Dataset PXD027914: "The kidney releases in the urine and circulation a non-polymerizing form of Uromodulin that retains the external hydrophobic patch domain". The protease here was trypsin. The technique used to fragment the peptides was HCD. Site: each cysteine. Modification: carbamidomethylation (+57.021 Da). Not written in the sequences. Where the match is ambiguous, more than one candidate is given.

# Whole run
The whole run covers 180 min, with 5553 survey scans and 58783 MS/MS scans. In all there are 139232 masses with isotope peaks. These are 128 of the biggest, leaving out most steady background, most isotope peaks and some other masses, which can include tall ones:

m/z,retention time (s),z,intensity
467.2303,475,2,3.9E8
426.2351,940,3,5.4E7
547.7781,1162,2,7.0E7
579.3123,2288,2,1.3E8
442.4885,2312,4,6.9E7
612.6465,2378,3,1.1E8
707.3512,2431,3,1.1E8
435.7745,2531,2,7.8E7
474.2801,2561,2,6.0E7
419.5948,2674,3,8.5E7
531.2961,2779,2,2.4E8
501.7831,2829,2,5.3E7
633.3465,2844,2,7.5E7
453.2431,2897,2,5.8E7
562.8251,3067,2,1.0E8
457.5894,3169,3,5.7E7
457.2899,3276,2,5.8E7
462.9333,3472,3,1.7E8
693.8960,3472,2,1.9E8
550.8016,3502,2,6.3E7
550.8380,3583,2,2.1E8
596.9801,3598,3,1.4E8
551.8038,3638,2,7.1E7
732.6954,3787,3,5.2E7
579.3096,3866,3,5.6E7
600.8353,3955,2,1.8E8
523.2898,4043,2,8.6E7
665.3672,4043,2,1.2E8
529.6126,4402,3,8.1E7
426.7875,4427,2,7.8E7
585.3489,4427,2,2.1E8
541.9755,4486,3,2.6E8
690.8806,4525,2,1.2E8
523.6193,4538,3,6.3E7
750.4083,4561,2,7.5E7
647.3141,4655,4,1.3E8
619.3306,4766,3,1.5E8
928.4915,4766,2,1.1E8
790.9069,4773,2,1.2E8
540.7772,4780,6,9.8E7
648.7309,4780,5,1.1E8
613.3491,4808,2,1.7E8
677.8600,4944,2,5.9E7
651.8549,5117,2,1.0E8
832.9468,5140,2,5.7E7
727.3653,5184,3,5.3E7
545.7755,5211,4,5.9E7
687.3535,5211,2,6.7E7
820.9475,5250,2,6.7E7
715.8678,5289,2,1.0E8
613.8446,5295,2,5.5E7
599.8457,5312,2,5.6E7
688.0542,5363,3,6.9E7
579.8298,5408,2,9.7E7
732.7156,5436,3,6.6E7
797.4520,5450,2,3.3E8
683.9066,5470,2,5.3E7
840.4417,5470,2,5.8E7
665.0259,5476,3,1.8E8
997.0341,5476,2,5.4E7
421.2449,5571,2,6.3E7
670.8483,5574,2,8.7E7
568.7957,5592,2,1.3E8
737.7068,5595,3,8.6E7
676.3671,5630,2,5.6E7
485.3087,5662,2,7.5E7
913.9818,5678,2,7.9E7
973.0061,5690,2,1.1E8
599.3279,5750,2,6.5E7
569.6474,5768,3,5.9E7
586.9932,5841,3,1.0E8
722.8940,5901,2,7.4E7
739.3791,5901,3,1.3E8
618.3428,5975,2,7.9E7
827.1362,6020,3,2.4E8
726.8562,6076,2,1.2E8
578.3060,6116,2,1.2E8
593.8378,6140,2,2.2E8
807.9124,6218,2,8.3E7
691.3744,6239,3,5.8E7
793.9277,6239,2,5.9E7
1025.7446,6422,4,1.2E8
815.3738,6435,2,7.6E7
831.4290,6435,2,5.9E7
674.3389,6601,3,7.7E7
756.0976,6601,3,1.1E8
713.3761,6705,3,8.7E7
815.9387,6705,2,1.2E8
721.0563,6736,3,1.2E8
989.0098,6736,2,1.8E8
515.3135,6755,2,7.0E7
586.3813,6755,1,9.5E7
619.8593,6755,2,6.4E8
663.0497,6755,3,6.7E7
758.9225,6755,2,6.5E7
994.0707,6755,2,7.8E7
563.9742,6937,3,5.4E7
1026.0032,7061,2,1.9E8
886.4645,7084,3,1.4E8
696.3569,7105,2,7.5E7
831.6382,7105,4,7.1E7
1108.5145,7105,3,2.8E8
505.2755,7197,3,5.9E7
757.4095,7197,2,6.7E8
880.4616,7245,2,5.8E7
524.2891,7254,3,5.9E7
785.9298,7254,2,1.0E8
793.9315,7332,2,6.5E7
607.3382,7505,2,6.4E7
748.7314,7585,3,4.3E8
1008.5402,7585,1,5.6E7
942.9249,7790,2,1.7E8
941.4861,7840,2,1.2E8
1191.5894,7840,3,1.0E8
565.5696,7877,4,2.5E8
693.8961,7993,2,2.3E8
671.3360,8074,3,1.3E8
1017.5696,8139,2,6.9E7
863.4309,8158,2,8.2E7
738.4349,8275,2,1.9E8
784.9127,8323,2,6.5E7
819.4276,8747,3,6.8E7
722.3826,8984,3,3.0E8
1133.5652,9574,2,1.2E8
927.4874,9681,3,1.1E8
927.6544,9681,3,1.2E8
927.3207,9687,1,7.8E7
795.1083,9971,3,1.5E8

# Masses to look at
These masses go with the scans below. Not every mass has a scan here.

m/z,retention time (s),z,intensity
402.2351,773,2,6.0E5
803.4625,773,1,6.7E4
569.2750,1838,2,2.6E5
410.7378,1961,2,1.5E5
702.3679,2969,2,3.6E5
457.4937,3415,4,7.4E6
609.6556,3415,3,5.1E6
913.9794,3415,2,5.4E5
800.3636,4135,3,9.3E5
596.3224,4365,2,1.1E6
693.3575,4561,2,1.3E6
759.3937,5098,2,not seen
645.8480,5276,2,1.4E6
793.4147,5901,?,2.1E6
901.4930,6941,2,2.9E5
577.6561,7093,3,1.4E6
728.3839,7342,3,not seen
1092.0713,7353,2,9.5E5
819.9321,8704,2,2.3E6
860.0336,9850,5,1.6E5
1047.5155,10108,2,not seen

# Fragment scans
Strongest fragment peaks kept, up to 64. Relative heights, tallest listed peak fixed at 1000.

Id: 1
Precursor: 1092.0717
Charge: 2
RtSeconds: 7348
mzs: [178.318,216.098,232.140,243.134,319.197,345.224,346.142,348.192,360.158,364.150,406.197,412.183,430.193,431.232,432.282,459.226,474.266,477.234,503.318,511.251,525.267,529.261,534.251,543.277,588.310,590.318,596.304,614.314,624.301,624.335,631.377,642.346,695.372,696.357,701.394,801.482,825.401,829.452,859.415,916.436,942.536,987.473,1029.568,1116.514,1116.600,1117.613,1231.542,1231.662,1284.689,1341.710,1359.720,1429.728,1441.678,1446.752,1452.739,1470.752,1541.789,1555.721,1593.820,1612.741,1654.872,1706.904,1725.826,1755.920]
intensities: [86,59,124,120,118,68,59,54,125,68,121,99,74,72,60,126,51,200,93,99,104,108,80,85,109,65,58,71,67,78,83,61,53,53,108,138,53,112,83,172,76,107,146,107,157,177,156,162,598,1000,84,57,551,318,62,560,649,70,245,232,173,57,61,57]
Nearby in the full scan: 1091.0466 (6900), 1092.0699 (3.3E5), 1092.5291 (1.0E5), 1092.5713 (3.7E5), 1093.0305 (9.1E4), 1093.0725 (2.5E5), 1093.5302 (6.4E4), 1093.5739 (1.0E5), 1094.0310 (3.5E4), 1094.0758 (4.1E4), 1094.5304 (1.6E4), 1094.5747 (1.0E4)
Peak assignments:
y2 232.140
y3 345.224
y4 474.266
y5 588.310
y6 701.394
y7 829.452
y8 942.536
y9 1029.568
y10 1116.600
y12 1284.689
y13 1341.710
y14 1470.752
y15 1541.789
y16 1654.872
y17 1755.920
b5 529.261
b6 642.346
y14-H2O 1452.739
b5-H2O 511.251
b6-H2O 624.335
b7-H2O 695.372
b7-NH3 696.357
b8-NH3 825.401
internal-NT 216.098
internal-EI 243.134
internal-DVNT 430.193
y10 iso1 1117.613
Suggested sequence: VDVNTLAEGPASSLQLNEIGR
Confidence: 99%
Looks chimeric with: IMDVLGNPIDEAGPIDTEER [z=2] - b3 360.158, b4 459.226, y4 534.251, y7 859.415, y8 916.436, y9 987.473, y10 1116.514, y11 1231.542, y13 1441.678, y14 1555.721, y15 1612.741, y16 1725.826

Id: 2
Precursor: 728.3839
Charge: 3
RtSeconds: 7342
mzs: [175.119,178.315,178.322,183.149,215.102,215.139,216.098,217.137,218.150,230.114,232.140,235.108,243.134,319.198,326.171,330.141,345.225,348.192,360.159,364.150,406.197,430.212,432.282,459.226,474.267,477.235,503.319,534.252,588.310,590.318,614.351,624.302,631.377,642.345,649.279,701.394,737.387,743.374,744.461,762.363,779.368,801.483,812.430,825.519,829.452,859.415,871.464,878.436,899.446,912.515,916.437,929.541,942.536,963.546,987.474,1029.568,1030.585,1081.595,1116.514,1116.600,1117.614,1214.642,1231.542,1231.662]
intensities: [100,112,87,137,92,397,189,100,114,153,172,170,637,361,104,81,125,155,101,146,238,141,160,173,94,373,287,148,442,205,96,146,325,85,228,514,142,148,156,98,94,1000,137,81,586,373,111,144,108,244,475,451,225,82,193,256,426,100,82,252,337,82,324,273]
The same neutral mass as scan 1, at another charge and at about the same time. Shared peaks include scan 1's y3, y4, y5, y6, y7, y8, y9 and y10.
Peak assignments:
y1 175.119
y2 232.140
y3 345.225
y4 474.267
y5 588.310
y6 701.394
y7 829.452
y8 942.536
y9 1029.568
y10 1116.600
b2 215.102
b6 642.345
b9 899.446
y7-NH3 812.430
a6 614.351
Suggested sequence: VDVNTLAEGPASSLQLNEIGR
Confidence: 99%
Looks chimeric with: IEYALFSQNSTQGLQALTAK [z=3] - y2 218.150, b2 243.134, y3 319.198, b3 406.197, y4 432.282, b4 477.235, y5 503.319, b5 590.318, y6 631.377, b6 737.387, y7 744.461, y8 801.483, y9 929.541, y10 1030.585, y11 1117.614, y12 1231.662

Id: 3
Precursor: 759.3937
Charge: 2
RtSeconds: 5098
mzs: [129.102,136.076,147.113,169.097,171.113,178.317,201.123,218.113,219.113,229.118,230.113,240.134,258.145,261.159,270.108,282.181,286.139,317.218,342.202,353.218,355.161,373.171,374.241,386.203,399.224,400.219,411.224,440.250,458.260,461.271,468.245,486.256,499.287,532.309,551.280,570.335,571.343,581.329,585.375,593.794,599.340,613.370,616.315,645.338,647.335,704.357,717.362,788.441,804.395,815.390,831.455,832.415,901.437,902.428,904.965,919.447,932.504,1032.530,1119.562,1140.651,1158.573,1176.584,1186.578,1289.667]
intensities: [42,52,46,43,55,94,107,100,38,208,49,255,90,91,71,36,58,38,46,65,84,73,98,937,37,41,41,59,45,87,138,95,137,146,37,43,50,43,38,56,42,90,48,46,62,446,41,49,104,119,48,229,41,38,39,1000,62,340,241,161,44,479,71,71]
Peak assignments:
y1 147.113
y3 317.218
y4 374.241
y5 461.271
y6 532.309
y7 647.335
y8 704.357
y9 832.415
y10 919.447
y11 1032.530
y12 1119.562
y13 1176.584
y14 1289.667
y14++ 645.338
b2 229.118
b3 342.202
b4 399.224
b5 486.256
b6 599.340
y1-H2O 129.102
y9-NH3 815.390
y10-H2O 901.437
y10-NH3 902.428
y12-H2O++ 551.280
y13-H2O 1158.573
b5-H2O 468.245
b6-H2O 581.329
a2 201.123
a5 458.260
a6 571.343
internal-LG 171.113
internal-LGS-H2O 240.134
internal-LGS 258.145
internal-DLG 286.139
internal-DLGS 373.171
internal-LSQG 386.203
Suggested sequence: LDLGSLSQGDASGGLK
Confidence: 99%

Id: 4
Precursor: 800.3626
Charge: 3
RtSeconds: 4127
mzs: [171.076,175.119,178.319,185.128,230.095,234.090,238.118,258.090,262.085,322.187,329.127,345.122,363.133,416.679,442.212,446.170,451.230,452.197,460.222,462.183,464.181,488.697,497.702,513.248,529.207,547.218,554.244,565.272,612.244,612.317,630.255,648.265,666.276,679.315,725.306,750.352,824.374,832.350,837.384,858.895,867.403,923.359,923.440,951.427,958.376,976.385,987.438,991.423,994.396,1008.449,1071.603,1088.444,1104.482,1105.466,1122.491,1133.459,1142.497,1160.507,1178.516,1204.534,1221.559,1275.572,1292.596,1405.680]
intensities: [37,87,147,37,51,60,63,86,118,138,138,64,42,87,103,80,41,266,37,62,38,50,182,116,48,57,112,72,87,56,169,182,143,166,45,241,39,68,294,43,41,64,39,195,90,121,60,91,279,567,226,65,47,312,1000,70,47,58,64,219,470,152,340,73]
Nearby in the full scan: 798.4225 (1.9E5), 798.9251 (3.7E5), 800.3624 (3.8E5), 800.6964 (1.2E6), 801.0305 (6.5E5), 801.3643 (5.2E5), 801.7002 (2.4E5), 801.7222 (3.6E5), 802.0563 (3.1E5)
Peak assignments:
y1 175.119
y2 322.187
y3 451.230
y4 565.272
y5 679.315
y6 750.352
y7 837.384
y8 951.427
y9 1008.449
y10 1122.491
y11 1221.559
y12 1292.596
y13 1405.680
y16++ 867.403
b2 262.085
b3 363.133
b4 464.181
b6 666.276
b8 923.359
b9 994.396
b11 1178.516
y9-NH3 991.423
y10-H2O 1104.482
y10-NH3 1105.466
y11-NH3 1204.534
y12-NH3 1275.572
y16-NH3++ 858.895
b3-H2O 345.122
b4-H2O 446.170
b5-H2O 547.218
b6-H2O 648.265
b9-H2O 976.385
b11-H2O 1160.507
a2 234.090
internal-AL 185.128
internal-PC-CO 230.095
internal-PC 258.090
internal-PCA 329.127
internal-PCAL 442.212
internal-PCALA 513.248
internal-PCALAV 612.317
Suggested sequence: CTTTTTPCALAVNGNSANNEFR
Confidence: 99%

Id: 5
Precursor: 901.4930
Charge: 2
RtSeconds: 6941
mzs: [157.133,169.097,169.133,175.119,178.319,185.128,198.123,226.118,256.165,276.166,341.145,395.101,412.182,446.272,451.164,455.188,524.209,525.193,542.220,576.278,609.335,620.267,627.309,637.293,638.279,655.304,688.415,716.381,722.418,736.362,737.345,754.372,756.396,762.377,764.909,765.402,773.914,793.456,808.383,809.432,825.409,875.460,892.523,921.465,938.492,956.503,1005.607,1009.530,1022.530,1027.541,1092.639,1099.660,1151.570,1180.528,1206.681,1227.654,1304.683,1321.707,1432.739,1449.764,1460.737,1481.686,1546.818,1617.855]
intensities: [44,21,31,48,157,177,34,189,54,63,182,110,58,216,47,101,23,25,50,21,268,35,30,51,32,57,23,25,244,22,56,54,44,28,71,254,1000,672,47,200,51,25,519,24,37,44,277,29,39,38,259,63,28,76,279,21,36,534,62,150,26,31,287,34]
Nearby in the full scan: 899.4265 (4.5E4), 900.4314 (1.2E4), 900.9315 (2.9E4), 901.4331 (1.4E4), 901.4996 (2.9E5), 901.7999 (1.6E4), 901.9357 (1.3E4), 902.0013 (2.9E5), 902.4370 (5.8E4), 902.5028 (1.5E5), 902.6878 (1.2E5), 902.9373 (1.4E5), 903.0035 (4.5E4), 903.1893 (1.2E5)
Peak assignments:
y1 175.119
y2 276.166
y4 446.272
y5 609.335
y6 722.418
y7 793.456
y8 892.523
y9 1005.607
y10 1092.639
y11 1206.681
y12 1321.707
y13 1449.764
y14 1546.818
y14++ 773.914
y15 1617.855
y15++ 809.432
b2 185.128
b3 256.165
b10 1009.530
y12-NH3 1304.683
y13-NH3 1432.739
y13-H2O++ 716.381
y14-H2O++ 764.909
y14-NH3++ 765.402
a2 157.133
internal-AP 169.097
internal-PQ-CO 198.123
internal-PQ 226.118
internal-PQD 341.145
internal-APQD 412.182
internal-PQDN 455.188
internal-PQDNS 542.220
internal-PQDNSL 655.304
Suggested sequence: LAAPQDNSLVALYGITR
Confidence: 99%

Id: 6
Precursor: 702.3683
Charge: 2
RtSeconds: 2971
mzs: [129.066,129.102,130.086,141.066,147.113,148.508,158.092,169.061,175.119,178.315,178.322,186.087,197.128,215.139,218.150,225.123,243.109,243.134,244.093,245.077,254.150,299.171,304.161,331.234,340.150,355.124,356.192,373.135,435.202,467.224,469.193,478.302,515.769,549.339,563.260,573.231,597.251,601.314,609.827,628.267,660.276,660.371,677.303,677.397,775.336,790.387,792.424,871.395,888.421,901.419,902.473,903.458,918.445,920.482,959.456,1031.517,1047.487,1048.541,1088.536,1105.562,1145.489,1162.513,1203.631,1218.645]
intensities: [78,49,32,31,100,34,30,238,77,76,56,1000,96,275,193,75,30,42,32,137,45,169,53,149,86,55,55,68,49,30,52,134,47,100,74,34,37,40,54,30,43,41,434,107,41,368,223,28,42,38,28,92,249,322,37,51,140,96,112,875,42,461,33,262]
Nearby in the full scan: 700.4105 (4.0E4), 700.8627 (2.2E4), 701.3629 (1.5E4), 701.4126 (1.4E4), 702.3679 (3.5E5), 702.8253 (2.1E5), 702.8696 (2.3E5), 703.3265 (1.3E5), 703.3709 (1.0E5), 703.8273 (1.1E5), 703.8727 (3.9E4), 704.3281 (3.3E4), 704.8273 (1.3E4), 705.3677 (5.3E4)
Peak assignments:
y1 147.113
y2 218.150
y3 331.234
y4 478.302
y5 549.339
y6 677.397
y7 792.424
y8 920.482
y9 1048.541
y10 1105.562
y11 1218.645
y11++ 609.827
b2 186.087
b3 299.171
b4 356.192
y1-H2O 129.102
y1-NH3 130.086
y6-NH3 660.371
y8-H2O 902.473
y8-NH3 903.458
y9-NH3 1031.517
y9-H2O++ 515.769
y10-NH3 1088.536
y11-NH3++ 601.314
b2-NH3 169.061
b5-NH3 467.224
a2 158.092
internal-QD 244.093
Suggested sequence: GQIGQQDQAFLAK
Confidence: 99%
Looks chimeric with: EIDEQINQMER [z=2] - y1 175.119, b2 243.134, y2 304.161, y3 435.202, y4 563.260, y5 677.303, y6 790.387, y7 918.445, y8 1047.487, y9 1162.513

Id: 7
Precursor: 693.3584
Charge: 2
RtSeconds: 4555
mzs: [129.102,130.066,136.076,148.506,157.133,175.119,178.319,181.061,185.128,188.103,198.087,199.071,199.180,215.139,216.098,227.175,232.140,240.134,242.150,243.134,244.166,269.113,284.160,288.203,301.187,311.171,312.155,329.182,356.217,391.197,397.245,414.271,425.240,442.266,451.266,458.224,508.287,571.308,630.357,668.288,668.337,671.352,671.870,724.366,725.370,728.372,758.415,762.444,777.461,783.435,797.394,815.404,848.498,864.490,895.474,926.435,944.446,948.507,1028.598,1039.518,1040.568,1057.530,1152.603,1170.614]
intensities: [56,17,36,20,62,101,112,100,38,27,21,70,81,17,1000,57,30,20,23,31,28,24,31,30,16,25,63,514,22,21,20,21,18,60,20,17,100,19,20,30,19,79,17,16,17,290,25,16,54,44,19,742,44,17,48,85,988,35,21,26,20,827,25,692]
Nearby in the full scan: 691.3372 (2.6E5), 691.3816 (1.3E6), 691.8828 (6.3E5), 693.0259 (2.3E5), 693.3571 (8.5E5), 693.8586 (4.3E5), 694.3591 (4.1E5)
Peak assignments:
y1 175.119
y2 288.203
y3 451.266
y4 508.287
y5 671.352
y6 728.372
y7 815.404
y8 944.446
y9 1057.530
y10 1170.614
b2 216.098
b3 329.182
b4 442.266
b5 571.308
y7-H2O 797.394
y8-H2O 926.435
y9-H2O 1039.518
y10-H2O 1152.603
b2-H2O 198.087
b2-NH3 199.071
b3-H2O 311.171
b3-NH3 312.155
b4-NH3 425.240
a2 188.103
a3 301.187
a4 414.271
internal-LL-CO 199.180
internal-LE-CO 215.139
internal-LL 227.175
internal-QL 242.150
internal-LE 243.134
internal-LLE 356.217
Y immonium 136.076
Suggested sequence: SQLLESGYGYIR
Confidence: 99%

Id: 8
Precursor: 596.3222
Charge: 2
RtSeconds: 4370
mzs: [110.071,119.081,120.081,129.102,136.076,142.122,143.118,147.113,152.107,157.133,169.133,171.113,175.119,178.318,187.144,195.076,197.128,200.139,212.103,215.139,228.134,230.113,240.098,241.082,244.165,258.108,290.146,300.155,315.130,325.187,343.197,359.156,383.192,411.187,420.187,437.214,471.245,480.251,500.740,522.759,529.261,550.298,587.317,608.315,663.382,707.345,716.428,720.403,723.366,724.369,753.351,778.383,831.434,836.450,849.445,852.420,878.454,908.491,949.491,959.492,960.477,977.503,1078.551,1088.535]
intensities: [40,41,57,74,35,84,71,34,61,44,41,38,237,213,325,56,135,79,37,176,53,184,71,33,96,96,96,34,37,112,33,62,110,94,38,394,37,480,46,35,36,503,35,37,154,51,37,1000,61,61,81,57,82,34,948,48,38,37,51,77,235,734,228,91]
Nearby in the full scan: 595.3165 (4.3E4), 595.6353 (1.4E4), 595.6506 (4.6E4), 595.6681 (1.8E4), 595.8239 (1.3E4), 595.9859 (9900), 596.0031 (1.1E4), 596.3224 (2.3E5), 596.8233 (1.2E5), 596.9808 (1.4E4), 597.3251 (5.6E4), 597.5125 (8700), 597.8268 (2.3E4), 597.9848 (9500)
Peak assignments:
y1 175.119
y2 290.146
y3 437.214
y4 550.298
y5 663.382
y6 720.403
y7 849.445
y8 977.503
y9 1078.551
b2 215.139
b3 343.197
b5 529.261
y3-NH3 420.187
y7-H2O 831.434
y8-H2O 959.492
y8-NH3 960.477
y8-H2O++ 480.251
b2-H2O 197.128
b3-H2O 325.187
a2 187.144
prec-H2O++ 587.317
internal-GL-CO 143.118
internal-GL 171.113
internal-TQ-H2O 212.103
internal-TQ 230.113
internal-QE-H2O 240.098
internal-QE 258.108
internal-EGL 300.155
internal-QEG 315.130
internal-TQE 359.156
F immonium 120.081
Suggested sequence: LTQEGLLFDR
Confidence: 99%

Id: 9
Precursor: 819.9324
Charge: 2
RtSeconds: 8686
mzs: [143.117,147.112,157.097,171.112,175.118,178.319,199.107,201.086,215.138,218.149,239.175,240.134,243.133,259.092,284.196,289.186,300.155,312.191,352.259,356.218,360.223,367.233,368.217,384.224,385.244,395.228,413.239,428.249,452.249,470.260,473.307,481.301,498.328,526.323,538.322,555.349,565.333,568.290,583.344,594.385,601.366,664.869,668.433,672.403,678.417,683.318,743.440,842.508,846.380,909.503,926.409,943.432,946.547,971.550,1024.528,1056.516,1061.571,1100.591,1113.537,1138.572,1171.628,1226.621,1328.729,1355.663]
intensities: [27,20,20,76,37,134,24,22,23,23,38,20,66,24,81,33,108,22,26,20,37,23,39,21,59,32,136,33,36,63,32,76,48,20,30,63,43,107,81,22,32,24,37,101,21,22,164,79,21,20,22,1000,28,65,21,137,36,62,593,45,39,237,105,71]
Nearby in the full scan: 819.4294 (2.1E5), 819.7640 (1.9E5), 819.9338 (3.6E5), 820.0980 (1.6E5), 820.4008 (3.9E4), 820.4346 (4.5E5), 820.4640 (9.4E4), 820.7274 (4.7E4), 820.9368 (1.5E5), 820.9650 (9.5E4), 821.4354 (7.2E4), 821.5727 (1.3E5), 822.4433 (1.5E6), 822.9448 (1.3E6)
Peak assignments:
y1 175.118
y4 568.290
y5 683.318
y6 846.380
y7 943.432
y8 1056.516
y9 1113.537
y10 1226.621
y11 1355.663
b2 171.112
b3 284.196
b4 413.239
b5 526.323
b6 583.344
y7-NH3 926.409
b4-H2O 395.228
b6-H2O 565.333
b7-H2O 678.417
a2 143.117
a4 385.244
a5 498.328
a6 555.349
internal-LE-CO 215.138
internal-LE 243.133
internal-GLE 300.155
internal-LEL 356.218
Suggested sequence: LGLELGLPYDMVYR
Confidence: 50%
Competing matches: IGLELGLPYDMVYR 50%
The I/L forms fit the peaks equally well.
Looks chimeric with: VGEGIEKPVDNFAEEVAAQLAAAK [z=3] - y1 147.112, b2 157.097, y2 218.149, y3 289.186, y4 360.223, y5 473.307, y6 601.366, y7 672.403, y8 743.440, y9 842.508, b9 909.503, y10 971.550, b10 1024.528, y11 1100.591, b11 1138.572, y12 1171.628

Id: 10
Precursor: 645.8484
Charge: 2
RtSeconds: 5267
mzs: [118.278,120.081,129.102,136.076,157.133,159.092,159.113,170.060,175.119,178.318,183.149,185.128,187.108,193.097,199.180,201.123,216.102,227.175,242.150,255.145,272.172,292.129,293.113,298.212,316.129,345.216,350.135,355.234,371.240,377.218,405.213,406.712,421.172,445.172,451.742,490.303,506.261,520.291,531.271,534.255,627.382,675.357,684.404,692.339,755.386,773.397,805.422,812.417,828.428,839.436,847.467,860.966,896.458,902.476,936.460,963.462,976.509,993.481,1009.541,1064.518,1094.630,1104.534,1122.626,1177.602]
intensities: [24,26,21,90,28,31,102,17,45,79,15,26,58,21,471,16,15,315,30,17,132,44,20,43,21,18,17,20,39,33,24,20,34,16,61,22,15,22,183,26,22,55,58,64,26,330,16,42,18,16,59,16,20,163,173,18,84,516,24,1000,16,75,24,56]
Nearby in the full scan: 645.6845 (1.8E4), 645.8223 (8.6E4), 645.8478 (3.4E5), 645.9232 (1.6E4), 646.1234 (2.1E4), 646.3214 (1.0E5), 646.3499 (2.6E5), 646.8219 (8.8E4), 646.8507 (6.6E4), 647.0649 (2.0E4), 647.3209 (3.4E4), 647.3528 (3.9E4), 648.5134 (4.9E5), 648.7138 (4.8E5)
Peak assignments:
y1 175.119
y2 272.172
y3 371.240
y4 531.271
y6 773.397
y7 936.460
y8 993.481
y9 1064.518
y10 1177.602
b2 227.175
b3 298.212
b4 355.234
y2-NH3 255.145
y6-H2O 755.386
a2 199.180
internal-LA-CO 157.133
internal-LA 185.128
internal-LAG 242.150
internal-AGY 292.129
internal-YE 293.113
internal-GYE 350.135
internal-LAGY 405.213
internal-AGYE 421.172
Y immonium 136.076
Suggested sequence: LLAGYEICVPR
Confidence: 99%

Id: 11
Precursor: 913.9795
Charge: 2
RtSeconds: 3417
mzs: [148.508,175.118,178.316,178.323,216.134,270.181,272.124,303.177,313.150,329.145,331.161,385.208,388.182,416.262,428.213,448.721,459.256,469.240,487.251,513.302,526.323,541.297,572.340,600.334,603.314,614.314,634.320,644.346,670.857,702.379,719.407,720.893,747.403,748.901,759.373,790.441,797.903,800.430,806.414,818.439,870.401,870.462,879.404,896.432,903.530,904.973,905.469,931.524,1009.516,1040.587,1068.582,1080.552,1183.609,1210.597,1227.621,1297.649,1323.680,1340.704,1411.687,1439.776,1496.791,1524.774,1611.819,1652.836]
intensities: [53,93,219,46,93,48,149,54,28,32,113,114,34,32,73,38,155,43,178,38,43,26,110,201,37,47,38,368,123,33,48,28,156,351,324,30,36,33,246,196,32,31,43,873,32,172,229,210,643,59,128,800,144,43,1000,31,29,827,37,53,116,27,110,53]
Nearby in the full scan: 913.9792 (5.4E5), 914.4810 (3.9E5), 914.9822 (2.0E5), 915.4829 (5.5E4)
Peak assignments:
y1 175.118
y2 303.177
y3 416.262
y5 644.346
y6 759.373
y7 896.432
y8 1009.516
y9 1080.552
y10 1227.621
y10++ 614.314
y11 1340.704
y11++ 670.857
y12 1439.776
y13 1496.791
y13++ 748.901
y14 1611.819
y14++ 806.414
y15++ 870.462
b2 216.134
b3 331.161
b4 388.182
b5 487.251
b6 600.334
b7 747.403
b8 818.439
b9 931.524
b10 1068.582
b11 1183.609
b12 1297.649
b13 1411.687
b14 1524.774
b15 1652.836
y7-NH3 879.404
y10-NH3 1210.597
y11-NH3 1323.680
y14-NH3++ 797.903
b3-H2O 313.150
b5-H2O 469.240
b8-H2O 800.430
a5 459.256
a6 572.340
a7 719.407
a8 790.441
a9 903.530
a10 1040.587
prec-H2O++ 904.973
prec-NH3++ 905.469
internal-GVL 270.181
internal-DGV 272.124
internal-DGVL 385.208
Suggested sequence: SKDGVLFALHDNNLQR
Confidence: 99%

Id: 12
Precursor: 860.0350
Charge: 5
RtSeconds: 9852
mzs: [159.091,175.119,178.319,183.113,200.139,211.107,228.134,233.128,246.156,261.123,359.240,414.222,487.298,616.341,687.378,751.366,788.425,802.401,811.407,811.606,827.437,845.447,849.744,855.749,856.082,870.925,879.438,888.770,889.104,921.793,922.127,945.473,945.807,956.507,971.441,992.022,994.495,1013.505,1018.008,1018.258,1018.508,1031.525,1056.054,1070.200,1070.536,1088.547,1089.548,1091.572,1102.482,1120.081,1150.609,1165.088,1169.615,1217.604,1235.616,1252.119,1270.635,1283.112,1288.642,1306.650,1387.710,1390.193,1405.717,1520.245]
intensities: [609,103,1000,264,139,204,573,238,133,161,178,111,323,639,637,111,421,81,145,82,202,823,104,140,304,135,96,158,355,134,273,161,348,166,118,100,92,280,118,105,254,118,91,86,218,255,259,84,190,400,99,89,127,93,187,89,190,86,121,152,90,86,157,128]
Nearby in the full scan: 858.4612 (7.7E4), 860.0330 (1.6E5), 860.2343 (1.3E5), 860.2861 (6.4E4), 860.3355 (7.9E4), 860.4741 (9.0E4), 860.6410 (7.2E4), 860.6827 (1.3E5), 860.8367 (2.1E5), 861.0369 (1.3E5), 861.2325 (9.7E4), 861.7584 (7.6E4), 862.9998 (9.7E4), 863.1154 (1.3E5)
Peak assignments:
y1 175.119
y2 246.156
y3 359.240
y4 487.298
y5 616.341
y6 687.378
y7 788.425
y8 845.447
y9 1031.525
y10 1088.547
y11 1235.616
y12 1306.650
y13 1405.717
y21++ 1165.088
b2 228.134
b28+++ 1070.200
y8-H2O 827.437
y8-H2O++ 414.222
y9-H2O 1013.505
y10-H2O 1070.536
y11-H2O 1217.604
y12-H2O 1288.642
y13-H2O 1387.710
b2-NH3 211.107
a2 200.139
internal-PY-CO 233.128
internal-PY 261.123
internal-PYTFEL 751.366
W immonium 159.091
y10 iso1 1089.548
Suggested sequence: LNPYTFELFLKDDAKGDPFINESHVVAFGWGTAEQLAR
Confidence: 90%

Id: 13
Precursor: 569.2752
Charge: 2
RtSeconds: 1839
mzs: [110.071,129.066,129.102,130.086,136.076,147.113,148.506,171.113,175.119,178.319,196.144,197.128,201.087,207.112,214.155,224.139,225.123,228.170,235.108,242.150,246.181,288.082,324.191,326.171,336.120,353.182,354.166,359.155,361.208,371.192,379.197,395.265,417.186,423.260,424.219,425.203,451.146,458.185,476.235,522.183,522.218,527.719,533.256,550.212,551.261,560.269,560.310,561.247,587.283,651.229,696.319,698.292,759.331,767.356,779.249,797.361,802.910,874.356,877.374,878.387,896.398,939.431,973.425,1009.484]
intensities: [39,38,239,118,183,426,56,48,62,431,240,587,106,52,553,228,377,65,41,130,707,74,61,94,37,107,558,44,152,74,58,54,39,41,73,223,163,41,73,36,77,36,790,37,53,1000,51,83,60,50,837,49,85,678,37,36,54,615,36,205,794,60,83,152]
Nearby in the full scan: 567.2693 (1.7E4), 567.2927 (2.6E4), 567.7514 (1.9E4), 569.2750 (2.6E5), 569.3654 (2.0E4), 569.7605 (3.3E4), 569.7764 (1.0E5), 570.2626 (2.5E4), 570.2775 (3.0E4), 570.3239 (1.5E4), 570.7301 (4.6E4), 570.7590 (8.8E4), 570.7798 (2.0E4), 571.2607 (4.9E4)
Peak assignments:
y1 147.113
y2 246.181
y3 361.208
y4 476.235
y5 533.256
y6 696.319
y7 767.356
y8 896.398
y9 1009.484
b2 242.150
b3 371.192
y1-H2O 129.102
y1-NH3 130.086
y2-H2O 228.170
y8-H2O 878.387
b2-H2O 224.139
b2-NH3 225.123
b3-H2O 353.182
b3-NH3 354.166
b4-H2O 424.219
b4-NH3 425.203
b5-H2O 587.283
b7-H2O 759.331
b8-H2O 874.356
b9-H2O 973.425
a2 214.155
prec-H2O++ 560.269
internal-EA 201.087
internal-AY-CO 207.112
internal-AY 235.108
internal-GDD 288.082
internal-YGD 336.120
internal-YGDD 451.146
Y immonium 136.076
Suggested sequence: QLEAYGDDVK
Confidence: 99%

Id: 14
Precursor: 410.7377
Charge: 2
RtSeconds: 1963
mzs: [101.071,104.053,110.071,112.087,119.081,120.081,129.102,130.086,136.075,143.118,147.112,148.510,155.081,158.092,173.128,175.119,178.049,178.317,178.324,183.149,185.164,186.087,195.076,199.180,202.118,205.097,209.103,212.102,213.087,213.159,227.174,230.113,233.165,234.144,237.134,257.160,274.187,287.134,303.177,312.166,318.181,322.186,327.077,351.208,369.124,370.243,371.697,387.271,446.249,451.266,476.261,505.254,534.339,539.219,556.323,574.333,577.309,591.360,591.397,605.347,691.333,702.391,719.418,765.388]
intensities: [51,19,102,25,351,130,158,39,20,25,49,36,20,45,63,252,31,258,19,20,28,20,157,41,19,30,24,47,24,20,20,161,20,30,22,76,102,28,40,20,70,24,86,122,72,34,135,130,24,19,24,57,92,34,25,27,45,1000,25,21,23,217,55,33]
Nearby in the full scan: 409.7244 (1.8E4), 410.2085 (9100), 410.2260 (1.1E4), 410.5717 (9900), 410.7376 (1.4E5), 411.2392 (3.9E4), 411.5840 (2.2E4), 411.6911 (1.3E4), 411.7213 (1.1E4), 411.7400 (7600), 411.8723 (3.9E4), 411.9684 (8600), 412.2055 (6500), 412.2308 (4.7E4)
Peak assignments:
y1 175.119
y2 274.187
y3 387.271
y4 534.339
y5 591.360
y6 719.418
b2 230.113
b3 287.134
y1-NH3 158.092
y2-NH3 257.160
y3-NH3 370.243
y5-NH3 574.333
y6-NH3 702.391
b2-H2O 212.102
b2-NH3 213.087
a2 202.118
internal-LV-CO 185.164
internal-QG 186.087
internal-GF 205.097
internal-LV 213.159
internal-GFL 318.181
Q immonium 101.071
R-NH3 immonium 112.087
F immonium 120.081
Suggested sequence: TQGFLVR
Confidence: 99%

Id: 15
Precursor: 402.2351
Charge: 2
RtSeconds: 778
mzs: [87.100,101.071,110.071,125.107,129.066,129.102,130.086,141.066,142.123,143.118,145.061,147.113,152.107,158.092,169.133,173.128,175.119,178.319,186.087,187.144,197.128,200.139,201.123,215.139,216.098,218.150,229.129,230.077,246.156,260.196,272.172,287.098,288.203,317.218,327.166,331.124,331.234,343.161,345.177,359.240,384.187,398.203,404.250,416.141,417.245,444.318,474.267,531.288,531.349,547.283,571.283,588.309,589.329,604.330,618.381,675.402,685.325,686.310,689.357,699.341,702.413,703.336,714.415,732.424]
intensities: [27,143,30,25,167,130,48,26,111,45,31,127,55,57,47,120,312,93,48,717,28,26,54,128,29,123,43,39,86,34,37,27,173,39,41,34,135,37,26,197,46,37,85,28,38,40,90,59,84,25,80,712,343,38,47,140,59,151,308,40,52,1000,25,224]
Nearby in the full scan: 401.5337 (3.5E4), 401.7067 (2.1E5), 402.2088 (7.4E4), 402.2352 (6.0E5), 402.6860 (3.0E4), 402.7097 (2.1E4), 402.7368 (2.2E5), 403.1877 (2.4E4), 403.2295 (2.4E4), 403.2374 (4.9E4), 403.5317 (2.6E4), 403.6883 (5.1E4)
Peak assignments:
y1 147.113
y2 218.150
y3 331.234
y4 444.318
y5 531.349
y6 618.381
y7 675.402
y8 732.424
b2 129.066
b3 186.087
y1-H2O 129.102
y1-NH3 130.086
y2-H2O 200.139
y2-NH3 201.123
y8-H2O 714.415
a2 101.071
a3 158.092
Suggested sequence: AGGSSILAK
Confidence: 99%

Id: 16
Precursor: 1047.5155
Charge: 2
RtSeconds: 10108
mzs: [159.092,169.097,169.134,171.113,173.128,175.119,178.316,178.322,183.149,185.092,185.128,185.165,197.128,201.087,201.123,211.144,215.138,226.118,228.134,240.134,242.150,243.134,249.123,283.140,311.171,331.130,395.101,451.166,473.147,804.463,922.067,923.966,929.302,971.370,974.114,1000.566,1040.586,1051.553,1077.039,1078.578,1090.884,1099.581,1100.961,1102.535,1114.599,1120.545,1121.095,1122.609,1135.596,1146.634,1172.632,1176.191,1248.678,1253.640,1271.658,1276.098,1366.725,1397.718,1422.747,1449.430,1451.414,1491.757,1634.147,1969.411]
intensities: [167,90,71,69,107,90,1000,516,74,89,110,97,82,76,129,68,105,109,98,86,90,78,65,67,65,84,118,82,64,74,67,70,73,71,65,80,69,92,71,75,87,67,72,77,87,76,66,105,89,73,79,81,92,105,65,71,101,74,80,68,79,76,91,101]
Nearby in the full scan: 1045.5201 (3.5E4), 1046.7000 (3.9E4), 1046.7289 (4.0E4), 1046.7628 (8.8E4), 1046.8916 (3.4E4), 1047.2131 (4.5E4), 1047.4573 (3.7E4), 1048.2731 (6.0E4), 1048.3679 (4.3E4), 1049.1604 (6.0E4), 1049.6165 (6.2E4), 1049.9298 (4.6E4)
Peak assignments: no assignments
Suggested sequence: unknown

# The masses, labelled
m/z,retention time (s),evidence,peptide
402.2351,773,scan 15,AGGSSILAK
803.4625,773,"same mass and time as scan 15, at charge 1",AGGSSILAK
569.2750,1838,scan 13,QLEAYGDDVK
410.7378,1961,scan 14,TQGFLVR
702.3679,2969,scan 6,GQIGQQDQAFLAK
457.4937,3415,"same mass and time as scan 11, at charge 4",SKDGVLFALHDNNLQR
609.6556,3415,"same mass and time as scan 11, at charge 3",SKDGVLFALHDNNLQR
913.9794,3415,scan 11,SKDGVLFALHDNNLQR
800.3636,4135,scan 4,CTTTTTPCALAVNGNSANNEFR
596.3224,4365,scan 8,LTQEGLLFDR
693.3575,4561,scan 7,SQLLESGYGYIR
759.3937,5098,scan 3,LDLGSLSQGDASGGLK
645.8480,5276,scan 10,LLAGYEICVPR
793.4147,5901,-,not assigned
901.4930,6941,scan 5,LAAPQDNSLVALYGITR
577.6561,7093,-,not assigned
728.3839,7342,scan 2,VDVNTLAEGPASSLQLNEIGR
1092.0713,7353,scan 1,VDVNTLAEGPASSLQLNEIGR
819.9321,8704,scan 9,LGLELGLPYDMVYR (I or L uncertain)
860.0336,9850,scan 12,LNPYTFELFLKDDAKGDPFINESHVVAFGWGTAEQLAR
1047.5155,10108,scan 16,not assigned